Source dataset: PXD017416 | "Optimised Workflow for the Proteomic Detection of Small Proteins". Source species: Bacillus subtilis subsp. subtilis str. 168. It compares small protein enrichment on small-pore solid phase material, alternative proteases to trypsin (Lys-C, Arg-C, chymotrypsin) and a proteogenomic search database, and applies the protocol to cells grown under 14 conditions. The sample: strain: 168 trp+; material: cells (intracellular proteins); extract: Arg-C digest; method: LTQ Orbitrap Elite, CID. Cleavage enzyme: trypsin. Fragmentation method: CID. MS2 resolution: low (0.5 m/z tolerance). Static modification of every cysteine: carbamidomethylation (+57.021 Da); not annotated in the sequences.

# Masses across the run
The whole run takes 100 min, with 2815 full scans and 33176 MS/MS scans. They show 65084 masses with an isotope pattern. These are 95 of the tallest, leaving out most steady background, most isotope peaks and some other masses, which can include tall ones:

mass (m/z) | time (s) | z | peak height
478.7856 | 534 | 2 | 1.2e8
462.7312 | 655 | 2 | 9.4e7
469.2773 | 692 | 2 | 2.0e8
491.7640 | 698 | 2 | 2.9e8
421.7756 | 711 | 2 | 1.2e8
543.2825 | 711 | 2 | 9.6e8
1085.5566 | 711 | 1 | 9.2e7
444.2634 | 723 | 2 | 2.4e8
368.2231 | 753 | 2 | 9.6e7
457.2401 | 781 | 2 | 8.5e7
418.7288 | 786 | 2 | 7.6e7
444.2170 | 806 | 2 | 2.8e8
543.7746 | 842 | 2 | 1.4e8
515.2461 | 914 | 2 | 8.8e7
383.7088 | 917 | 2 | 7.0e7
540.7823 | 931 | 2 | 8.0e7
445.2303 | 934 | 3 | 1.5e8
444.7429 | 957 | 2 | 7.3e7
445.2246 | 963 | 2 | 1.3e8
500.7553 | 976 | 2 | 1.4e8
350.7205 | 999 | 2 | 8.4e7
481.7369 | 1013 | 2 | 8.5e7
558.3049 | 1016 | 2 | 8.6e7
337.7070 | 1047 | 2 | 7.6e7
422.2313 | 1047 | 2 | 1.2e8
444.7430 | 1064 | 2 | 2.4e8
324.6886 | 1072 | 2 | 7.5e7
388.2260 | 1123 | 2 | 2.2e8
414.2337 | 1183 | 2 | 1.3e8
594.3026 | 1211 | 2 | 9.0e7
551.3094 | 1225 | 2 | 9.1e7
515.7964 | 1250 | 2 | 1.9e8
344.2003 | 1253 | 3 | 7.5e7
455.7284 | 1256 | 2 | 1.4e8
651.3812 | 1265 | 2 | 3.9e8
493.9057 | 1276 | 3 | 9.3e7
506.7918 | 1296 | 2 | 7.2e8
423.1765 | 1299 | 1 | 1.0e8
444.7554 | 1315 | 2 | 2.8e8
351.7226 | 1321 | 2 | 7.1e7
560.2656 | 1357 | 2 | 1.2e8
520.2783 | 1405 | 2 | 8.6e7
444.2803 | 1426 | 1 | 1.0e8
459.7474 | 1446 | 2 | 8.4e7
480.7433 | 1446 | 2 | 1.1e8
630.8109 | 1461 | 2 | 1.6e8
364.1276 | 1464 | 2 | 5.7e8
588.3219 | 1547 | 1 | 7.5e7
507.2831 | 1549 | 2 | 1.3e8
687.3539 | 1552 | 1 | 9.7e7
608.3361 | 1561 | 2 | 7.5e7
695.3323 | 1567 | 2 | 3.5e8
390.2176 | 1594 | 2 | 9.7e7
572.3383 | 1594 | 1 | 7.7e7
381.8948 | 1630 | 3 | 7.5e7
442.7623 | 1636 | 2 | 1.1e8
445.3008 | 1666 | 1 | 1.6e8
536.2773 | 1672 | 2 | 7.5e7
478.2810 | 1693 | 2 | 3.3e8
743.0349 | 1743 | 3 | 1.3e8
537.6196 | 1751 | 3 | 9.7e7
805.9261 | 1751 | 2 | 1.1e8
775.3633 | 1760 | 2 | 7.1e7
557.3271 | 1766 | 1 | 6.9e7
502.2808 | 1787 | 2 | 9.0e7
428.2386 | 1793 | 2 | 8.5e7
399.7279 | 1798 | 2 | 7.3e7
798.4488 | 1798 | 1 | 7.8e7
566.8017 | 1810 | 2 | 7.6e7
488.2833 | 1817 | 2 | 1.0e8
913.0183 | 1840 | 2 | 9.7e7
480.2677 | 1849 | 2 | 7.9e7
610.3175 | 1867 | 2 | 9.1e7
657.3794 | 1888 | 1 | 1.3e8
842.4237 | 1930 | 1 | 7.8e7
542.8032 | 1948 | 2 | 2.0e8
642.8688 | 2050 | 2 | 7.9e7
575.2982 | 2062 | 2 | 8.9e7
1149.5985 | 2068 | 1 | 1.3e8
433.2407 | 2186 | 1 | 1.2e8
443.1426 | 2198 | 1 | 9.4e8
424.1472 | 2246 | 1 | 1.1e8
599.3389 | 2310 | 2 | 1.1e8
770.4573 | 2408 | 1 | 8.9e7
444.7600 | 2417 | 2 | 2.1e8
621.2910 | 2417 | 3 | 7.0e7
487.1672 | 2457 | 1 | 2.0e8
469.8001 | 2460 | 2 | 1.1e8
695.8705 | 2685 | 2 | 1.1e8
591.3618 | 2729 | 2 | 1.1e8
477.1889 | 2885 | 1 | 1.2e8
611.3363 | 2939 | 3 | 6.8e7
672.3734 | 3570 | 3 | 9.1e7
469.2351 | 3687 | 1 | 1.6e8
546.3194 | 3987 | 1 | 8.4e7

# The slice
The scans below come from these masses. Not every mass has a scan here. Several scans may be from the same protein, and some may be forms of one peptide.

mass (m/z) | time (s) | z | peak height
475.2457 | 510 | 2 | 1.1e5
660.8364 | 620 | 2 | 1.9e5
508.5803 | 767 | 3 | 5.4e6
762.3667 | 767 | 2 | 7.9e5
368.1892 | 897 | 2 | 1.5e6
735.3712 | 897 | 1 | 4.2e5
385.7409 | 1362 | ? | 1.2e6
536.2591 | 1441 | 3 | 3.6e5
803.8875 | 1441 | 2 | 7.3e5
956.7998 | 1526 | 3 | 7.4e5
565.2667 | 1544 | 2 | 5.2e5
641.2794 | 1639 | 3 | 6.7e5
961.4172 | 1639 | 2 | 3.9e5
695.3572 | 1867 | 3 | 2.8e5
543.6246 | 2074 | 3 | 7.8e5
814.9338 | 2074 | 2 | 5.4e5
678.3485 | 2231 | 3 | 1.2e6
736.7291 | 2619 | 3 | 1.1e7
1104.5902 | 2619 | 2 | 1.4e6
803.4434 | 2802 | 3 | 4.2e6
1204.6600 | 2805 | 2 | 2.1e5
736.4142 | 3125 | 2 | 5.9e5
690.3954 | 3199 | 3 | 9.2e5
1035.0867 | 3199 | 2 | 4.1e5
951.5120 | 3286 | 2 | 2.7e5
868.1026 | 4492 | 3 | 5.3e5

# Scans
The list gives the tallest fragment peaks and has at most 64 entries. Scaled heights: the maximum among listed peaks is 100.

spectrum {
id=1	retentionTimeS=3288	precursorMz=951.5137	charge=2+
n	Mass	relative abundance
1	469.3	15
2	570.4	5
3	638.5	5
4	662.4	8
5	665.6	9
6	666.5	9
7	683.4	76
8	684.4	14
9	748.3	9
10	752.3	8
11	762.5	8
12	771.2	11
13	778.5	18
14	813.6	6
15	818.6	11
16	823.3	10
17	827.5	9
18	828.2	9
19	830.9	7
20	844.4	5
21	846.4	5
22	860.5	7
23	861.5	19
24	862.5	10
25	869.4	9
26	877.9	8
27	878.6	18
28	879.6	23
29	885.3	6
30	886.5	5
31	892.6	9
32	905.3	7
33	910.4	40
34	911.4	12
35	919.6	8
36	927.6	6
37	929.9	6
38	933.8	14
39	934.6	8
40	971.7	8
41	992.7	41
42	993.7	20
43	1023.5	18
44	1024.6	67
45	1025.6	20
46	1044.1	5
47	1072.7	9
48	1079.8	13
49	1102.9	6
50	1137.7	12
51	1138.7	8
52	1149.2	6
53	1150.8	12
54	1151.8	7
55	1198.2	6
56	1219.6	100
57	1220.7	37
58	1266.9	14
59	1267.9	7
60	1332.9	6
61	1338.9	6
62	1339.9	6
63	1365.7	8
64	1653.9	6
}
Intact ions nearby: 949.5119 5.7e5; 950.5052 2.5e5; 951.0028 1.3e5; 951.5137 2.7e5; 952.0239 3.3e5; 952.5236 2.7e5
Proposed peptide: TLKLNIPVISAGMDTVTE (firm, 99%)
Source protein: Inosine-5'-monophosphate dehydrogenase (guaB, P21879)
Peak identities: 752.3 [y_7] | 823.3 [y_8 +A] | 910.4 [y_9 +S] | 1023.5 [y_10 +I] | 1219.6 [y_12 +PV] | 844.4 [y_16(2+)] | 570.4 [b_5] | 683.4 [b_6 +I] | 879.6 [b_8 +PV] | 992.7 [b_9 +I] | 1079.8 [b_10 +S] | 1150.8 [b_11 +A] | 1338.9 [b_13 +GM] | 1653.9 [b_16 +DTV] | 827.5 [b_16(2+)] | 665.6 [b_6-H2O] | 666.5 [b_6-NH3] | 762.5 [b_7-H2O] | 861.5 [b_8-H2O] | 684.4 [b_6 isotope] | 911.4 [y_9 isotope] | 993.7 [b_9 isotope] | 1151.8 [b_11 isotope] | 1220.7 [y_12 isotope] | 1339.9 [b_13 isotope]

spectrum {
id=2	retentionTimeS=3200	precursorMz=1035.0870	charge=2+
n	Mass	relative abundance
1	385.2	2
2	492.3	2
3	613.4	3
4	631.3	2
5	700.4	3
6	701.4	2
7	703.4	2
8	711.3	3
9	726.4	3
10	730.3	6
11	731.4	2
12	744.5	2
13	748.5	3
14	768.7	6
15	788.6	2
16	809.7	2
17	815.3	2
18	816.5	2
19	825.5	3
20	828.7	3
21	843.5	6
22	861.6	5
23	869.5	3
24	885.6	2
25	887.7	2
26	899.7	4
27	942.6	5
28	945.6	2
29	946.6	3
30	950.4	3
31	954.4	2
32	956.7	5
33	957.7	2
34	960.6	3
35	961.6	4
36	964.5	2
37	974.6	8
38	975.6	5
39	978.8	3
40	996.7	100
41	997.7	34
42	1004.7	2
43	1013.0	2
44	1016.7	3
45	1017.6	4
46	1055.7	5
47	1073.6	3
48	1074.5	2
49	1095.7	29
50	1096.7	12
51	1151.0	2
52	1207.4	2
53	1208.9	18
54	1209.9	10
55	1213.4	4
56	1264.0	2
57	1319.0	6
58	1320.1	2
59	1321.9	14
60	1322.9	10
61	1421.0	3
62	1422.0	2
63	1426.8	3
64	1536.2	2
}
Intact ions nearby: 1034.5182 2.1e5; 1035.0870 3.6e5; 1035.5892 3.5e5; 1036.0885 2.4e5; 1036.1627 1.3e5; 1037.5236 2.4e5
Proposed peptide: GLTFDDVLLVPAKSEVLPR (firm, 99%)
Source protein: Inosine-5'-monophosphate dehydrogenase (guaB, P21879)
Peak identities: 613.4 [y_5] | 700.4 [y_6 +S] | 828.7 [y_7 +K] | 996.7 [y_9 +PA] | 1095.7 [y_10 +V] | 1208.9 [y_11 +L] | 1321.9 [y_12 +L] | 1421.0 [y_13 +V] | 711.3 [y_13(2+)] | 768.7 [y_14(2+) +D] | 950.4 [y_17(2+) +TFD] | 748.5 [b_7] | 861.6 [b_8 +L] | 974.6 [b_9 +L] | 1073.6 [b_10 +V] | 978.8 [y_9-H2O] | 730.3 [b_7-H2O] | 843.5 [b_8-H2O] | 956.7 [b_9-H2O] | 1055.7 [b_10-H2O] | 946.6 [a_9] | 731.4 [b_7-H2O isotope] | 957.7 [b_9-H2O isotope] | 975.6 [b_9 isotope] | 997.7 [y_9 isotope] | 1074.5 [b_10 isotope] | 1096.7 [y_10 isotope] | 1209.9 [y_11 isotope] | 1322.9 [y_12 isotope] | 1422.0 [y_13 isotope]

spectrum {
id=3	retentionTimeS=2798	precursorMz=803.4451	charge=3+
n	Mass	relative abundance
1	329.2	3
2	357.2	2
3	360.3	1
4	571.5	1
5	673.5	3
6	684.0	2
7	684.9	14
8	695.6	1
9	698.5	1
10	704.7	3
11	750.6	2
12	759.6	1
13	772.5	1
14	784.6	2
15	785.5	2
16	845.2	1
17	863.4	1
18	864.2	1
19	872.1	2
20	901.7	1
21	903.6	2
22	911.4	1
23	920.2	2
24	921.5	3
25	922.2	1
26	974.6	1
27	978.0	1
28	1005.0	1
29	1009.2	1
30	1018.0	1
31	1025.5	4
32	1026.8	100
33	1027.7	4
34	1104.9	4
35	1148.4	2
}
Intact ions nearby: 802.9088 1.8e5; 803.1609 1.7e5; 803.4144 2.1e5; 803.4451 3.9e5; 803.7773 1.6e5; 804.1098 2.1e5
Proposed peptide: ISGVPIVNNEEDQKLVGIITNR (good, 90%)
Source protein: Inosine-5'-monophosphate dehydrogenase (guaB, P21879)
Peak identities: 673.5 [y_6] | 872.1 [y_15(2+)] | 921.5 [y_16(2+) +V] | 1026.8 [y_18(2+) +PI] | 1104.9 [y_20(2+) +GV] | 1148.4 [y_21(2+) +S] | 357.2 [b_4] | 329.2 [a_4] | 684.9 [y_18(3+) or y_12-NH3(2+)]

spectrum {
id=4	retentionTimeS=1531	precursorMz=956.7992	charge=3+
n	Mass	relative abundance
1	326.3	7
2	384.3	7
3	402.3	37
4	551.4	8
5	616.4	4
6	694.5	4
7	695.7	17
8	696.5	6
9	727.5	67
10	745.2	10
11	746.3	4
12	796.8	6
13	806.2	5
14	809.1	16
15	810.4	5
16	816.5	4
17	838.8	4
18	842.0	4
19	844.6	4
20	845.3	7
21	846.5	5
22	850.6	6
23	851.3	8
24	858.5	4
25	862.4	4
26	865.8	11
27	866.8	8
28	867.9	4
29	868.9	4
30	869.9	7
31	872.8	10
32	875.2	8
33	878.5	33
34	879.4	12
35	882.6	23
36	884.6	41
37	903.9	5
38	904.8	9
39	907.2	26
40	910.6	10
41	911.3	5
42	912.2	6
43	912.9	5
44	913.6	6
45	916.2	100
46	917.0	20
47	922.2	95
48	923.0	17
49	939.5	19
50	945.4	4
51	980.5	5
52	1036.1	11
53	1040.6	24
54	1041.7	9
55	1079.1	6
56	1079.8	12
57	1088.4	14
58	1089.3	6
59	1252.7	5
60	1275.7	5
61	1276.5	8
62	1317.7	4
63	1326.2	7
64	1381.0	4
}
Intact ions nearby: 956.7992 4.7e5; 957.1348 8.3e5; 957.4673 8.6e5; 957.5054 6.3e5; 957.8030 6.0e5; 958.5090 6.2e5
Proposed peptide: MTGAGLRESHPHDVQITKESPNYTIS (good, 90%)
Source protein: Inosine-5'-monophosphate dehydrogenase (guaB, P21879)
Peak identities: 694.5 [y_6] | 910.6 [y_8 +ES] | 1252.7 [y_11 +ITK] | 816.5 [b_8] | 1040.6 [b_10 +SH] | 695.7 [b_13(2+) +PHD] | 745.2 [b_14(2+) +V] | 809.1 [b_15(2+) +Q] | 865.8 [b_16(2+) +I] | 916.2 [b_17(2+) +T] | 1088.4 [b_20(2+) +KES] | 922.2 [b_25(3+)] | 907.2 [b_17-H2O(2+) or y_25-H2O(3+)] | 1041.7 [b_10 isotope]

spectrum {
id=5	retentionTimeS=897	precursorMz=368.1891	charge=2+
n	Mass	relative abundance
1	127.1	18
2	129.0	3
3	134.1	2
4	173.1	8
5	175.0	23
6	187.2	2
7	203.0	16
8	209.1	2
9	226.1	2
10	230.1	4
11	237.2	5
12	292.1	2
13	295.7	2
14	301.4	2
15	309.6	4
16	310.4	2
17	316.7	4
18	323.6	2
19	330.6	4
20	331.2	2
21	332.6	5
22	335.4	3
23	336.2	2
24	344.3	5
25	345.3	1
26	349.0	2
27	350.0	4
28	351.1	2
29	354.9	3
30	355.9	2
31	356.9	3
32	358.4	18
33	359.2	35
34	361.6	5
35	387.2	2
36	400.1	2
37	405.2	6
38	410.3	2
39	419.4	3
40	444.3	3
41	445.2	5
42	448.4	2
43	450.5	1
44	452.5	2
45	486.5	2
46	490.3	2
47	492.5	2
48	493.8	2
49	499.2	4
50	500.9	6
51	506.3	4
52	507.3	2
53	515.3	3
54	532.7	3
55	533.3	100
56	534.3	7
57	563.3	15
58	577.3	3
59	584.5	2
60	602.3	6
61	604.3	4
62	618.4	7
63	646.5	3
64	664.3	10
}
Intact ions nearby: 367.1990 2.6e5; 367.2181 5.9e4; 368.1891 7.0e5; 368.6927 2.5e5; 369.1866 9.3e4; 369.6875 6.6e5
Proposed peptide: AMKIGTD (firm, 99%)
Source protein: Lactate utilization protein B (lutB, O07021)
Peak identities: 134.1 [y_1 +D] | 405.2 [y_4 +IGT] | 533.3 [y_5 +K] | 664.3 [y_6 +M] | 203.0 [b_2 +AM] | 331.2 [b_3 +K] | 444.3 [b_4 +I] | 602.3 [b_6 +GT] | 515.3 [y_5-H2O] | 175.0 [a_2] | 359.2 [parent-H2O(2+)] | 534.3 [y_5 isotope]

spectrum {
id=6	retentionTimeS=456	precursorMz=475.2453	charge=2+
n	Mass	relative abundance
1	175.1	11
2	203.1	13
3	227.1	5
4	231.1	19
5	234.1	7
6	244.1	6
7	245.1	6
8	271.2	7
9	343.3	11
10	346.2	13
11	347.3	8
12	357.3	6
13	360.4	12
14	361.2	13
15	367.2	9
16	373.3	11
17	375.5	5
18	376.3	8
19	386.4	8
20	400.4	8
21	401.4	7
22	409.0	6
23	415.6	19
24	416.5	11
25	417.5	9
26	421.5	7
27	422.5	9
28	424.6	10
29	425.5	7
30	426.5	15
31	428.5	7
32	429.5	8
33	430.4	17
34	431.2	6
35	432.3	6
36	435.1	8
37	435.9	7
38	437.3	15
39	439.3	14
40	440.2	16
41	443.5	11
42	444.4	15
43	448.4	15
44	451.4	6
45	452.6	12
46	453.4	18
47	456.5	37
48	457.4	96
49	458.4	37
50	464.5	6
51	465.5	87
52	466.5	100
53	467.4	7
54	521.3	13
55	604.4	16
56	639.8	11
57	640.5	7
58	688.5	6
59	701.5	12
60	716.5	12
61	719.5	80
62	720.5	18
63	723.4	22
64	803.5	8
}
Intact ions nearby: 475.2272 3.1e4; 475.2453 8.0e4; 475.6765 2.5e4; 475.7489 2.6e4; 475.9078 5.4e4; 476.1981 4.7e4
Proposed peptide: TEDEKISK (firm, 98%)
Source protein: Lactate utilization protein B (lutB, O07021)
Peak identities: 234.1 [y_2 +SK] | 604.4 [y_5 +EKI] | 719.5 [y_6 +D] | 360.4 [y_6(2+)] | 231.1 [b_2 +TE] | 346.2 [b_3 +D] | 716.5 [b_6 +EKI] | 803.5 [b_7 +S] | 203.1 [a_2] | 688.5 [a_6] | 466.5 [parent-H2O(2+)] | 720.5 [y_6 isotope]

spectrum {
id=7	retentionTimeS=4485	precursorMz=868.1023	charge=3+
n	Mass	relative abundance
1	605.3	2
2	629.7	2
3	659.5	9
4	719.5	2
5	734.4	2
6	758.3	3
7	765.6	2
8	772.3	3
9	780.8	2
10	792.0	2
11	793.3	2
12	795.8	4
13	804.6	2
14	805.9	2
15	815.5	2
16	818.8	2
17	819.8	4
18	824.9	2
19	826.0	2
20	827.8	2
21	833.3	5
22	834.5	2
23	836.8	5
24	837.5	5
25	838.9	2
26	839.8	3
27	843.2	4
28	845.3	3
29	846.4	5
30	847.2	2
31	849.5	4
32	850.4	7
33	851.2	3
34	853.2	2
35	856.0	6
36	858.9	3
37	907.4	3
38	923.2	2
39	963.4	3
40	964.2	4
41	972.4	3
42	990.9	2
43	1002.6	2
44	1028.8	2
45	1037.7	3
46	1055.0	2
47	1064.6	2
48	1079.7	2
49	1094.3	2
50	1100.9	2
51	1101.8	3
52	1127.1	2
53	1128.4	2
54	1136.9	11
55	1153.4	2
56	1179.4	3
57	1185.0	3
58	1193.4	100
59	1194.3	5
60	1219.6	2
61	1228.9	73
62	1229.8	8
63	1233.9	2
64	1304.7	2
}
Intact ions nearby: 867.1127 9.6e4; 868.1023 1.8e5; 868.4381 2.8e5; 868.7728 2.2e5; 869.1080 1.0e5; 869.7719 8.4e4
Proposed peptide: FDEIDEKYLTQFAETLEKALAQ (good, 90%)
Source protein: Protein YtsP (ytsP, O34553)
Peak identities: 659.5 [y_6] | 772.3 [y_7 +L] | 1002.6 [y_9 +ET] | 1153.4 [b_9] | 1136.9 [b_19(2+)] | 1193.4 [b_20(2+) +L] | 1228.9 [b_21(2+) +A]

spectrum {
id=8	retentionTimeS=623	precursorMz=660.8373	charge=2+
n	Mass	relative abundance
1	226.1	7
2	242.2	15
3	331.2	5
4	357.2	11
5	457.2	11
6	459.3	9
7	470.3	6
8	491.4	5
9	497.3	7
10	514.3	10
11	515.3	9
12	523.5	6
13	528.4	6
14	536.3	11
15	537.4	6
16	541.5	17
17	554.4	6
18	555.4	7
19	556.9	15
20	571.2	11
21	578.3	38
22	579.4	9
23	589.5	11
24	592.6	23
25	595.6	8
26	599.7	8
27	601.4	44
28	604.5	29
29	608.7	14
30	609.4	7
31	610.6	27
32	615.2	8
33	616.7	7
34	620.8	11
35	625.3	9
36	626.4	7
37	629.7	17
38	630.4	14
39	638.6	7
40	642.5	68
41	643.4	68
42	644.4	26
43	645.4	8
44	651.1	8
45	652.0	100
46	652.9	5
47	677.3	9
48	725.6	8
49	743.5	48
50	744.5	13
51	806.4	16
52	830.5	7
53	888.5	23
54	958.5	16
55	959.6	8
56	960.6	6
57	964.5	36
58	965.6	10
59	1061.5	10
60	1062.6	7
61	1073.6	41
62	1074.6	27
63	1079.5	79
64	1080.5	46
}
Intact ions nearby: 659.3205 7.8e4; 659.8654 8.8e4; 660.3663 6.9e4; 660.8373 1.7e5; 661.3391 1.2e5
Proposed peptide: not identified

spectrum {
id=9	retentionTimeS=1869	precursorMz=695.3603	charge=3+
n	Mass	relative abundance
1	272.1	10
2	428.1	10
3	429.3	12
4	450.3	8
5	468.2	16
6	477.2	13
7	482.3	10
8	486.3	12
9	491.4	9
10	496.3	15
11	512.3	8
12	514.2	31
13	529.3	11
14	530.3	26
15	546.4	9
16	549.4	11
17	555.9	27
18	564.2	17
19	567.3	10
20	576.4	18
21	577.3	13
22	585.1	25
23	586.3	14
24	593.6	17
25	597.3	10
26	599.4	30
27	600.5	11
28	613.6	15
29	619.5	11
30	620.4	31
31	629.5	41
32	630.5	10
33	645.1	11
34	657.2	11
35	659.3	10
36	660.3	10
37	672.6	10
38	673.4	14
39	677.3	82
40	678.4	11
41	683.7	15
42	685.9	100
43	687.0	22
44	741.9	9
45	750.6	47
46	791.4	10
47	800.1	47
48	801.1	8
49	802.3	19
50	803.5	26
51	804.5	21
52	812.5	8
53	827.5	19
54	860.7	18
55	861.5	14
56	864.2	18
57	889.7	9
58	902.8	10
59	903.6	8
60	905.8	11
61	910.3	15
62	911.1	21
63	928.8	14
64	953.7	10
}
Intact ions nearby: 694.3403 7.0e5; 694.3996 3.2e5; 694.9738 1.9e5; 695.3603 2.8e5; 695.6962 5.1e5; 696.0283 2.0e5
Proposed peptide: DIEKVIEFPNSSKDIHGR (firm, 98%)
Source protein: Inosine-5'-monophosphate dehydrogenase (guaB, P21879)
Peak identities: 482.3 [y_4] | 597.3 [y_5 +D] | 812.5 [y_7 +SK] | 555.9 [y_10(2+) +PNS] | 629.5 [y_11(2+) +F] | 750.6 [y_13(2+) +IE] | 800.1 [y_14(2+) +V] | 864.2 [y_15(2+) +K] | 928.8 [y_16(2+) +E] | 486.3 [b_4] | 827.5 [b_7 +VIE] | 593.6 [b_10(2+) +FPN]

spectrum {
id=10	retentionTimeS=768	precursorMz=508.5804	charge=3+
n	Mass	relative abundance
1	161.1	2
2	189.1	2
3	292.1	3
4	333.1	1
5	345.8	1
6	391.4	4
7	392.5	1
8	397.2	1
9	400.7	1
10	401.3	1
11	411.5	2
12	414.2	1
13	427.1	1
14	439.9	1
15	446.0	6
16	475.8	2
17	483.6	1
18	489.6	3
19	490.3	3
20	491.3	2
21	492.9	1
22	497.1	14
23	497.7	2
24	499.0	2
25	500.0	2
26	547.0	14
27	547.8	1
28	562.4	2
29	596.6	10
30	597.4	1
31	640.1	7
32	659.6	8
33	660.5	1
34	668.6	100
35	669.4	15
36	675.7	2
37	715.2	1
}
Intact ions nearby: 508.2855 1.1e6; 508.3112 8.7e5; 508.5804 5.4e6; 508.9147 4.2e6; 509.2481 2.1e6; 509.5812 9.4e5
Proposed peptide: GMGSVAAMEKGSKDR (firm, 99%)
Source protein: Inosine-5'-monophosphate dehydrogenase (guaB, P21879)
Peak identities: 547.0 [y_10(2+)] | 596.6 [y_11(2+) +V] | 640.1 [y_12(2+) +S] | 668.6 [y_13(2+) +G] | 446.0 [y_13(3+)] | 489.6 [y_14(3+) +M] | 189.1 [b_2 +GM]

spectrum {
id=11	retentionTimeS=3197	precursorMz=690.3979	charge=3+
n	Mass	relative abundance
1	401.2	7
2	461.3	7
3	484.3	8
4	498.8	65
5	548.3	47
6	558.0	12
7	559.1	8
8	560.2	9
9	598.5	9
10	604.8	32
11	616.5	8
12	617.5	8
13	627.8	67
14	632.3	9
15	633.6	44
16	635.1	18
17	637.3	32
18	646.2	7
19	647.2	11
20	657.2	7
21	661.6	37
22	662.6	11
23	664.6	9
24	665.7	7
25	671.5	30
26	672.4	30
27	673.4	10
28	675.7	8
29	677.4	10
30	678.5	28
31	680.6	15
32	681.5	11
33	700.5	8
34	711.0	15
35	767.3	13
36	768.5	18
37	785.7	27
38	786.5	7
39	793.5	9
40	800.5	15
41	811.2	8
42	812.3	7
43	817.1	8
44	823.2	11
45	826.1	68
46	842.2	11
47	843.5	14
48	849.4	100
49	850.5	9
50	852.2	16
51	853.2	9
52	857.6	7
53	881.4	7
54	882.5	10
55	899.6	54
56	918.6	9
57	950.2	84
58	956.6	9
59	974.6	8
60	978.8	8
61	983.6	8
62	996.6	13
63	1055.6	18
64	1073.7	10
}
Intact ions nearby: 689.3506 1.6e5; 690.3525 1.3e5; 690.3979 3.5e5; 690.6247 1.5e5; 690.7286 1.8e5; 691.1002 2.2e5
The same neutral mass as scan 2, in a different charge state and at about the same time. Recurring here: scan 2's b_9, b_10, y_6, y_9, y_13(2+), y_14(2+) and y_17(2+).
Proposed peptide: GLTFDDVLLVPAKSEVLPR (firm, 99%)
Source protein: Inosine-5'-monophosphate dehydrogenase (guaB, P21879)
Peak identities: 484.3 [y_4] | 700.5 [y_6 +SE] | 996.6 [y_9 +PAK] | 498.8 [y_9(2+)] | 548.3 [y_10(2+) +V] | 604.8 [y_11(2+) +L] | 661.6 [y_12(2+) +L] | 711.0 [y_13(2+) +V] | 768.5 [y_14(2+) +D] | 826.1 [y_15(2+) +D] | 950.2 [y_17(2+) +TF] | 974.6 [b_9] | 1073.7 [b_10 +V] | 793.5 [b_15(2+)] | 881.4 [y_8-H2O] | 882.5 [y_8-NH3] | 401.2 [b_4-H2O] | 956.6 [b_9-H2O]

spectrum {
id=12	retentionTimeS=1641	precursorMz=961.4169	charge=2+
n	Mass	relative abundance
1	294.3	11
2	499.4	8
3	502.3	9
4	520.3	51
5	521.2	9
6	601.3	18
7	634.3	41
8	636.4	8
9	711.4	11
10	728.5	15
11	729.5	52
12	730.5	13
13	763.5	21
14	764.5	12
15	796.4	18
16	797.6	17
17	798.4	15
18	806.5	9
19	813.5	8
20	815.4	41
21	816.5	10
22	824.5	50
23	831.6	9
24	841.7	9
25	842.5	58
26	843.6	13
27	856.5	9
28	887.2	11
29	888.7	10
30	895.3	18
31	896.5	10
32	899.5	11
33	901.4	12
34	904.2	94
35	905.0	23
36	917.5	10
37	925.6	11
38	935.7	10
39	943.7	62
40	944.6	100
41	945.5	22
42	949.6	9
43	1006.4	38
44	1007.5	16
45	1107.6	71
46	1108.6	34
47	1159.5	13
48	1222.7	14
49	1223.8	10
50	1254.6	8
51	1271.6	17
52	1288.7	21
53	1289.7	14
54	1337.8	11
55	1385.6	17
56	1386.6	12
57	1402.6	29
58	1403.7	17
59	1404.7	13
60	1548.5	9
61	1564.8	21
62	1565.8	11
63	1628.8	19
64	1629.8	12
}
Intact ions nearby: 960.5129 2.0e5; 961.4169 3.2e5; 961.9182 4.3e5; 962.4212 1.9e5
Proposed peptide: DKNGGNNDTGWENPEFK (firm, 99%)
Source protein: Oligopeptide-binding protein OppA (oppA, P24141)
Peak identities: 294.3 [y_2 +FK] | 520.3 [y_4 +PE] | 634.3 [y_5 +N] | 763.5 [y_6 +E] | 949.6 [y_7 +W] | 1006.4 [y_8 +G] | 1107.6 [y_9 +T] | 1222.7 [y_10 +D] | 1564.8 [y_14] | 904.2 [y_16(2+) +KN] | 815.4 [b_8] | 1159.5 [b_11 +TGW] | 1288.7 [b_12 +E] | 1402.6 [b_13 +N] | 1628.8 [b_15 +PE] | 502.3 [y_4-H2O] | 899.5 [b_9-NH3] | 1271.6 [b_12-NH3] | 1385.6 [b_13-NH3] | 521.2 [y_4 isotope] | 764.5 [y_6 isotope] | 816.5 [b_8 isotope] | 1007.5 [y_8 isotope] | 1108.6 [y_9 isotope] | 1223.8 [y_10 isotope] | 1289.7 [b_12 isotope] | 1386.6 [b_13-NH3 isotope] | 1403.7 [b_13 isotope] | 1565.8 [y_14 isotope] | 1629.8 [b_15 isotope]

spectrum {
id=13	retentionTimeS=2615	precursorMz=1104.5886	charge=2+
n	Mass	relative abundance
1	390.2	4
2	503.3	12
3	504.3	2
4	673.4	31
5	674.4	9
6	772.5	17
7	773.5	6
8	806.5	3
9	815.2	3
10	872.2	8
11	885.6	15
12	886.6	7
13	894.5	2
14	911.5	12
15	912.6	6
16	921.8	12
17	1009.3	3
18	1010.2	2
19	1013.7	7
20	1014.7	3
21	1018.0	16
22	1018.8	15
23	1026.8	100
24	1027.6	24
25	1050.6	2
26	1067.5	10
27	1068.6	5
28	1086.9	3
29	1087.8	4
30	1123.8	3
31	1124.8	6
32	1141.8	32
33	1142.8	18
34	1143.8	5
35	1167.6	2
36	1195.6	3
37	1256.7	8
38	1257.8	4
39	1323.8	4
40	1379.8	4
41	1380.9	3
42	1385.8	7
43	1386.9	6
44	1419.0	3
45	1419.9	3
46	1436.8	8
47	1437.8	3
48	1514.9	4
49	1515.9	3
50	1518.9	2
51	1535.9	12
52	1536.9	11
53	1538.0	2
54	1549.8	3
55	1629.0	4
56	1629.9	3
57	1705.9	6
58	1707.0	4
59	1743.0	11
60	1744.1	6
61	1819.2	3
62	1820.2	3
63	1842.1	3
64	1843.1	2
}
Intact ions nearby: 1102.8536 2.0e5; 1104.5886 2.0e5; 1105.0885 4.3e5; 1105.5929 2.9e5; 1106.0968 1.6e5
Compared with scan 3, the neutral mass is about 200.15 Da lighter. Recurring here: scan 3's y_6, y_15(2+), y_16(2+) and y_18(2+).
Proposed peptide: GVPIVNNEEDQKLVGIITNR (good, 90%)
Source protein: Inosine-5'-monophosphate dehydrogenase (guaB, P21879)
Peak identities: 390.2 [y_3 +TNR] | 503.3 [y_4 +I] | 673.4 [y_6 +GI] | 772.5 [y_7 +V] | 885.6 [y_8 +L] | 1013.7 [y_9 +K] | 1141.8 [y_10 +Q] | 1256.7 [y_11 +D] | 1385.8 [y_12 +E] | 1514.9 [y_13 +E] | 1629.0 [y_14 +N] | 1743.0 [y_15 +N] | 872.2 [y_15(2+)] | 1842.1 [y_16 +V] | 921.8 [y_16(2+)] | 1026.8 [y_18(2+) +PI] | 1067.5 [b_10] | 1195.6 [b_11 +Q] | 1323.8 [b_12 +K] | 1436.8 [b_13 +L] | 1535.9 [b_14 +V] | 1705.9 [b_16 +GI] | 1123.8 [y_10-H2O] | 1124.8 [y_10-NH3] | 806.5 [b_8-NH3] | 1050.6 [b_10-NH3] | 1518.9 [b_14-NH3] | 1167.6 [a_11] | 504.3 [y_4 isotope] | 674.4 [y_6 isotope] | 773.5 [y_7 isotope] | 886.6 [y_8 isotope] | 1014.7 [y_9 isotope] | 1068.6 [b_10 isotope] | 1142.8 [y_10 isotope] | 1257.8 [y_11 isotope] | 1386.9 [y_12 isotope] | 1437.8 [b_13 isotope] | 1515.9 [y_13 isotope] | 1536.9 [b_14 isotope] | 1629.9 [y_14 isotope] | 1707.0 [b_16 isotope] | 1744.1 [y_15 isotope] | 1843.1 [y_16 isotope]

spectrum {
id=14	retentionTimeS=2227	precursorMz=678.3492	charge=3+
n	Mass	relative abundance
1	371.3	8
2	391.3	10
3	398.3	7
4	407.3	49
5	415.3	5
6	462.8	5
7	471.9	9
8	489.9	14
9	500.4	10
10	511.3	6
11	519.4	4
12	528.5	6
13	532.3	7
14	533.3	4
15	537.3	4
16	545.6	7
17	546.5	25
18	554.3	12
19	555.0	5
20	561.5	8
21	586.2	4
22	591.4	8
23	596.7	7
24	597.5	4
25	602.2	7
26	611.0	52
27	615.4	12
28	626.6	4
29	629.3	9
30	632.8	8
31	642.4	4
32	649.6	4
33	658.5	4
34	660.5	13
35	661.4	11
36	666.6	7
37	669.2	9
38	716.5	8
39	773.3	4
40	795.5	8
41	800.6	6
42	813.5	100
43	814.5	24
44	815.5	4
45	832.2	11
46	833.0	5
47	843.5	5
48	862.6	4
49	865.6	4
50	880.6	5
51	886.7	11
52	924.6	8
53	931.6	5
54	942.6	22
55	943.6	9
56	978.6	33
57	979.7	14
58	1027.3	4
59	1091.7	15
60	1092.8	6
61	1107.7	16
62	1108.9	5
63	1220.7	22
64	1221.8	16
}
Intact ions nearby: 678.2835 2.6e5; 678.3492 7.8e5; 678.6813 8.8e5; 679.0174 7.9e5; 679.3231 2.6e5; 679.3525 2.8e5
Proposed peptide: ITVLHADEVIEPTDEPVR (firm, 99%)
Source protein: Phosphate acyltransferase (plsX, P71018)
Peak identities: 371.3 [y_3 +PVR] | 500.4 [y_4 +E] | 615.4 [y_5 +D] | 716.5 [y_6 +T] | 813.5 [y_7 +P] | 407.3 [y_7(2+)] | 942.6 [y_8 +E] | 471.9 [y_8(2+)] | 528.5 [y_9(2+) +I] | 642.4 [y_11(2+) +EV] | 978.6 [b_9] | 489.9 [b_9(2+)] | 1091.7 [b_10 +I] | 546.5 [b_10(2+)] | 1220.7 [b_11 +E] | 611.0 [b_11(2+)] | 832.2 [b_15(2+)] | 880.6 [b_16(2+) +P] | 924.6 [y_8-H2O] | 814.5 [y_7 isotope] | 943.6 [y_8 isotope] | 979.7 [b_9 isotope] | 1092.8 [b_10 isotope] | 1221.8 [b_11 isotope]

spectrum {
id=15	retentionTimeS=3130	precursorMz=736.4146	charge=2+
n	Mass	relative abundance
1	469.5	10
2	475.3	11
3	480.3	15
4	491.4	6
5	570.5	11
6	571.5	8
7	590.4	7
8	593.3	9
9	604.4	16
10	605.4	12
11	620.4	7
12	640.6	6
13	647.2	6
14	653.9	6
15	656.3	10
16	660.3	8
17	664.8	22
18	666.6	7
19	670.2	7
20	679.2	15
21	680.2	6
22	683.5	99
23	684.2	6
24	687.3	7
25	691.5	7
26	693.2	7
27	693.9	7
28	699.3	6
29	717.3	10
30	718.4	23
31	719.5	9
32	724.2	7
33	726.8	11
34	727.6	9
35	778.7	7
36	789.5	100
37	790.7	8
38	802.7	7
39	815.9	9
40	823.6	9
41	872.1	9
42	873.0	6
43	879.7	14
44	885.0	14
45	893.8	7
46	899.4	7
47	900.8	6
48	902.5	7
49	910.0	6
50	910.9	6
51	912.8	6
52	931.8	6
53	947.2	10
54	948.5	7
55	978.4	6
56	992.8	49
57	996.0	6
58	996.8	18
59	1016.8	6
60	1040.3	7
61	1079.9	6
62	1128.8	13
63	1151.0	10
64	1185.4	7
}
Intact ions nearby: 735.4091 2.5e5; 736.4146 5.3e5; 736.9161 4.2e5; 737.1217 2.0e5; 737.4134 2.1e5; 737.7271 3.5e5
Compared with scan 1, the neutral mass is about 430.20 Da lighter. Recurring here: scan 1's b_5, b_6, b_8, b_9, b_10 and b_11. Moved by the same mass: that scan's y_9 to 480.3 (y_5 here), y_10 to 593.3 (y_6 here), y_12 to 789.5 (y_8 here).
Proposed peptide: TLKLNIPVISAGMD (firm, 99%)
Source protein: Inosine-5'-monophosphate dehydrogenase (guaB, P21879)
Peak identities: 480.3 [y_5] | 593.3 [y_6 +I] | 789.5 [y_8 +PV] | 902.5 [y_9 +I] | 570.5 [b_5] | 683.5 [b_6 +I] | 879.7 [b_8 +PV] | 992.8 [b_9 +I] | 1079.9 [b_10 +S] | 1151.0 [b_11 +A] | 604.4 [b_12(2+) +G] | 666.6 [b_6-NH3] | 790.7 [y_8 isotope]

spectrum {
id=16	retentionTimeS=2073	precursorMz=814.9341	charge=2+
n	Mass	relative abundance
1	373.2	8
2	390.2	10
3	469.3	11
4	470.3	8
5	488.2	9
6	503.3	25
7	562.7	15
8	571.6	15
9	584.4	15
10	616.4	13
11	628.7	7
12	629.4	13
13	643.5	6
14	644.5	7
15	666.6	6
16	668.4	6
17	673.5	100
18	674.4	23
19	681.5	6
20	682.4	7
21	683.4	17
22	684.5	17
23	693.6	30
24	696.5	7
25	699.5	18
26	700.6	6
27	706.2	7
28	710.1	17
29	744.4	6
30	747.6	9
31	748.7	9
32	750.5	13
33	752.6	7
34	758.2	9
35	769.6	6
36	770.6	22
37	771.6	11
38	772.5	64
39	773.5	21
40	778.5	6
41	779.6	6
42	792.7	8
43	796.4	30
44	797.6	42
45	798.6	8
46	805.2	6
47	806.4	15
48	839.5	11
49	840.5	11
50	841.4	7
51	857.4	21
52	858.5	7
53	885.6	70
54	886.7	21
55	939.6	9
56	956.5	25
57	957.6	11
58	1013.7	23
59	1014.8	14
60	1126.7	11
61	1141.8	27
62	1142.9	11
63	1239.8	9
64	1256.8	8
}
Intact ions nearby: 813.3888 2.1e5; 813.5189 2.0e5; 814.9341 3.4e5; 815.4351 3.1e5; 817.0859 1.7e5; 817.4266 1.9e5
Compared with scan 13, this peptide measures about 579.31 Da lighter. Shared peaks include scan 13's y_3, y_4, y_6, y_7, y_8, y_9, y_10 and y_11. Shifted by that mass: scan 13's b_10 to 488.2 (b_4 here), b_12 to 744.4 (b_6 here), b_13 to 857.4 (b_7 here), b_14 to 956.5 (b_8 here), b_16 to 1126.7 (b_10 here).
Proposed peptide: NEEDQKLVGIITNR (firm, 99%)
Source protein: Inosine-5'-monophosphate dehydrogenase (guaB, P21879)
Peak identities: 390.2 [y_3 +TNR] | 503.3 [y_4 +I] | 673.5 [y_6 +GI] | 772.5 [y_7 +V] | 885.6 [y_8 +L] | 1013.7 [y_9 +K] | 1141.8 [y_10 +Q] | 571.6 [y_10(2+)] | 1256.8 [y_11 +D] | 693.6 [y_12(2+) +E] | 758.2 [y_13(2+) +E] | 373.2 [b_3 +NEE] | 488.2 [b_4 +D] | 744.4 [b_6 +QK] | 857.4 [b_7 +L] | 956.5 [b_8 +V] | 1126.7 [b_10 +GI] | 839.5 [b_7-H2O] | 840.5 [b_7-NH3] | 939.6 [b_8-NH3] | 616.4 [b_5 or y_5] | 1239.8 [b_11 or y_11-NH3] | 674.4 [y_6 isotope] | 773.5 [y_7 isotope] | 841.4 [b_7-NH3 isotope] | 858.5 [b_7 isotope] | 886.7 [y_8 isotope] | 957.6 [b_8 isotope] | 1014.8 [y_9 isotope] | 1142.9 [y_10 isotope]

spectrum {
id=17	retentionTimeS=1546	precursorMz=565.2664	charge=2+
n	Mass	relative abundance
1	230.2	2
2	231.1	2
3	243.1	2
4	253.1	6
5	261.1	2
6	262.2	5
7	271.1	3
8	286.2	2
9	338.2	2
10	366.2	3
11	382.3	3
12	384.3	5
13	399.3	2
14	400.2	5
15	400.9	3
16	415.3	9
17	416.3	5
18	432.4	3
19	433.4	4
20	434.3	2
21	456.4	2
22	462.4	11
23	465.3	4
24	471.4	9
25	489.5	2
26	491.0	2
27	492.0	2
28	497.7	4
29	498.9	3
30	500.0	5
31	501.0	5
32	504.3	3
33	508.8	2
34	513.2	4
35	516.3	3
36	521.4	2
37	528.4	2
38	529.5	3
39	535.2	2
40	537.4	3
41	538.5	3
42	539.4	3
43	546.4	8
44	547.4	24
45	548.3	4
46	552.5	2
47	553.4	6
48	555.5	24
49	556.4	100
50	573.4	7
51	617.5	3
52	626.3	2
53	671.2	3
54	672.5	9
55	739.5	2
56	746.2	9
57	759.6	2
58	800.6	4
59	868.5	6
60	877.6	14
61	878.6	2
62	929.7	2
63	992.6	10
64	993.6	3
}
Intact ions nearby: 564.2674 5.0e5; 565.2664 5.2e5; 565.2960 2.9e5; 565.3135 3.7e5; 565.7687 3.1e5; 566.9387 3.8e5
Proposed peptide: HDMELLESR (firm, 99%)
Source protein: Asparagine--tRNA ligase (asnS, P39772)
Peak identities: 262.2 [y_2 +SR] | 504.3 [y_4 +LE] | 617.5 [y_5 +L] | 746.2 [y_6 +E] | 877.6 [y_7 +M] | 992.6 [y_8 +D] | 253.1 [b_2 +HD] | 384.3 [b_3 +M] | 513.2 [b_4 +E] | 626.3 [b_5 +L] | 739.5 [b_6 +L] | 868.5 [b_7 +E] | 366.2 [b_3-H2O] | 556.4 [parent-H2O(2+)] | 878.6 [y_7 isotope] | 993.6 [y_8 isotope]

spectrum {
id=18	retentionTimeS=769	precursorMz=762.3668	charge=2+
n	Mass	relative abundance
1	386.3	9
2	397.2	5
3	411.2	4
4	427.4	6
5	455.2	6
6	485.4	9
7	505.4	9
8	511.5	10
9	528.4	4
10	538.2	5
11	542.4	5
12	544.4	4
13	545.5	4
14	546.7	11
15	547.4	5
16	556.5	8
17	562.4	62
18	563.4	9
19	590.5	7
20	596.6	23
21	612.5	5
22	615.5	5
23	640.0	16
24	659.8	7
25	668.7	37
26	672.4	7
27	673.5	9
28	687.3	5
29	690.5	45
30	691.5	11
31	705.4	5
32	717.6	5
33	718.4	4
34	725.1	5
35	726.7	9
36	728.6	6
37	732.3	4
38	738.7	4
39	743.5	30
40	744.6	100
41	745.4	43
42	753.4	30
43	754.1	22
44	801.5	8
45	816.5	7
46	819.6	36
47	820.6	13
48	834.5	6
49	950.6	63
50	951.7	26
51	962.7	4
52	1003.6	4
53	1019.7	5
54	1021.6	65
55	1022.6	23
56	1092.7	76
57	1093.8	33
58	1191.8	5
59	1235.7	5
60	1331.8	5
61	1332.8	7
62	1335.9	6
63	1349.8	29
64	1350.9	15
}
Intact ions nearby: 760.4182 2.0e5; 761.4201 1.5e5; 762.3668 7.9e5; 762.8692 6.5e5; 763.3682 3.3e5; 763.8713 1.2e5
The same neutral mass as scan 10, in a different charge state and at about the same time. Recurring here: that scan's y_11(2+), y_12(2+) and y_13(2+).
Proposed peptide: GMGSVAAMEKGSKDR (firm, 99%)
Source protein: Inosine-5'-monophosphate dehydrogenase (guaB, P21879)
Peak identities: 505.4 [y_4] | 562.4 [y_5 +G] | 690.5 [y_6 +K] | 819.6 [y_7 +E] | 950.6 [y_8 +M] | 1021.6 [y_9 +A] | 511.5 [y_9(2+)] | 1092.7 [y_10 +A] | 1191.8 [y_11 +V] | 596.6 [y_11(2+)] | 640.0 [y_12(2+) +S] | 668.7 [y_13(2+) +G] | 705.4 [b_8] | 834.5 [b_9 +E] | 1019.7 [b_11 +KG] | 1349.8 [b_14 +SKD] | 544.4 [y_5-H2O] | 672.4 [y_6-H2O] | 673.5 [y_6-NH3] | 801.5 [y_7-H2O] | 1003.6 [y_9-H2O] | 485.4 [b_6-H2O] | 556.5 [b_7-H2O] | 687.3 [b_8-H2O] | 816.5 [b_9-H2O] | 1331.8 [b_14-H2O] | 1332.8 [b_14-NH3] | 753.4 [parent-H2O(2+)] | 563.4 [y_5 isotope] | 691.5 [y_6 isotope] | 820.6 [y_7 isotope] | 951.7 [y_8 isotope] | 1022.6 [y_9 isotope] | 1093.8 [y_10 isotope] | 1350.9 [b_14 isotope]

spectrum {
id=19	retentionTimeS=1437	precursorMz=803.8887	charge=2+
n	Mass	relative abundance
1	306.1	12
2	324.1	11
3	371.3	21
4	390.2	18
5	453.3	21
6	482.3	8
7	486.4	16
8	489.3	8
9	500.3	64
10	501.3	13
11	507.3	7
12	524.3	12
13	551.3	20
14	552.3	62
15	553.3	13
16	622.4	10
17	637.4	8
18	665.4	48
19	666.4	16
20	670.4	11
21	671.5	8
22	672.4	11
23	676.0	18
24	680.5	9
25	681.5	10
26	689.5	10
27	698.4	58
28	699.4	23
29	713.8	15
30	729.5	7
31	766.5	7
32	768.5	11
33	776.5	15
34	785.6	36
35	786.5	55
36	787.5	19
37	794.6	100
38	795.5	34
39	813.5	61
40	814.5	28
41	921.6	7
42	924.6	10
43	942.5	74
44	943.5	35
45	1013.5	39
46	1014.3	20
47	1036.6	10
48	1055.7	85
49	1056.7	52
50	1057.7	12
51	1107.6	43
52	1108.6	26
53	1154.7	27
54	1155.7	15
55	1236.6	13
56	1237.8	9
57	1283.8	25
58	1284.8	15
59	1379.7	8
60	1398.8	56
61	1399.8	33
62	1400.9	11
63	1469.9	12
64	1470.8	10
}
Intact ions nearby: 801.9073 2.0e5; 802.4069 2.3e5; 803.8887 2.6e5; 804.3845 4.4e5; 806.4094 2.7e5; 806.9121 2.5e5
Relative to scan 14, this peptide measures about 426.26 Da lighter. Shared peaks include scan 14's y_3, y_4, y_7 and y_8. Moved by the same mass: that scan's b_9 to 552.3 (b_5 here), b_10 to 665.4 (b_6 here).
Proposed peptide: HADEVIEPTDEPVR (firm, 99%)
Source protein: Phosphate acyltransferase (plsX, P71018)
Peak identities: 371.3 [y_3 +PVR] | 500.3 [y_4 +E] | 813.5 [y_7 +PTD] | 942.5 [y_8 +E] | 1055.7 [y_9 +I] | 1154.7 [y_10 +V] | 1283.8 [y_11 +E] | 1398.8 [y_12 +D] | 1469.9 [y_13 +A] | 324.1 [b_3 +HAD] | 453.3 [b_4 +E] | 552.3 [b_5 +V] | 665.4 [b_6 +I] | 1107.6 [b_10] | 1236.6 [b_11 +E] | 482.3 [y_4-H2O] | 698.4 [y_6-H2O] | 306.1 [b_3-H2O] | 776.5 [b_7-H2O] | 524.3 [a_5] | 637.4 [a_6] | 766.5 [a_7] | 501.3 [y_4 isotope] | 553.3 [b_5 isotope] | 666.4 [b_6 isotope] | 814.5 [y_7 isotope] | 943.5 [y_8 isotope] | 1056.7 [y_9 isotope] | 1108.6 [b_10 isotope] | 1155.7 [y_10 isotope] | 1237.8 [b_11 isotope] | 1284.8 [y_11 isotope] | 1399.8 [y_12 isotope] | 1470.8 [y_13 isotope]

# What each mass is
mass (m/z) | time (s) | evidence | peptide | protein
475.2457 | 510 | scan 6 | TEDEKISK | lutB
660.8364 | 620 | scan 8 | no label | -
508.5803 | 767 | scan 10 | GMGSVAAMEKGSKDR | guaB
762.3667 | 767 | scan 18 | GMGSVAAMEKGSKDR | guaB
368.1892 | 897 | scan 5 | AMKIGTD | lutB
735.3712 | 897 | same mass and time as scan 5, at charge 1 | AMKIGTD | lutB
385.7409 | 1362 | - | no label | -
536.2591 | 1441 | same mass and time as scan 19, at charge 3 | HADEVIEPTDEPVR | plsX
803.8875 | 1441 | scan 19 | HADEVIEPTDEPVR | plsX
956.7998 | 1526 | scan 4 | MTGAGLRESHPHDVQITKESPNYTIS | guaB
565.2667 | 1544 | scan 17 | HDMELLESR | asnS
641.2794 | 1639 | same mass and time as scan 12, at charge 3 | DKNGGNNDTGWENPEFK | oppA
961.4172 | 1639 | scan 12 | DKNGGNNDTGWENPEFK | oppA
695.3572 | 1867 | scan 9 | DIEKVIEFPNSSKDIHGR | guaB
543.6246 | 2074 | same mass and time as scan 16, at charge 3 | NEEDQKLVGIITNR | guaB
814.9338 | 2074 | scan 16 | NEEDQKLVGIITNR | guaB
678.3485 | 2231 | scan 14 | ITVLHADEVIEPTDEPVR | plsX
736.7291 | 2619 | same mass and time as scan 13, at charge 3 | GVPIVNNEEDQKLVGIITNR | guaB
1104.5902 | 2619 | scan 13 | GVPIVNNEEDQKLVGIITNR | guaB
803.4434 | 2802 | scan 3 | ISGVPIVNNEEDQKLVGIITNR | guaB
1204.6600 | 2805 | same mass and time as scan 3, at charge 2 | ISGVPIVNNEEDQKLVGIITNR | guaB
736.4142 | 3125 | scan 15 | TLKLNIPVISAGMD | guaB
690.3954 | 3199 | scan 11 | GLTFDDVLLVPAKSEVLPR | guaB
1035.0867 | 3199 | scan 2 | GLTFDDVLLVPAKSEVLPR | guaB
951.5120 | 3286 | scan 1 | TLKLNIPVISAGMDTVTE | guaB
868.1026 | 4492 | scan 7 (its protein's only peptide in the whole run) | FDEIDEKYLTQFAETLEKALAQ | ytsP (rests on one peptide)

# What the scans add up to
- Scans 1, 2, 3, 4, 9, 10, 11, 13, 15, 16 and 18: 9 peptides of Inosine-5'-monophosphate dehydrogenase (guaB, P21879). These scans cover residues 10-28, 39-56, 120-141, 203-220, 390-404 and 463-488 of its 488 residues.
- Scans 5 and 6: 2 peptides of Lactate utilization protein B (lutB, O07021). These scans cover residues 2-8 and 433-440 of its 479 residues.
- Scans 14 and 19: 2 peptides of Phosphate acyltransferase (plsX, P71018). These scans cover residues 53-70 of its 333 residues.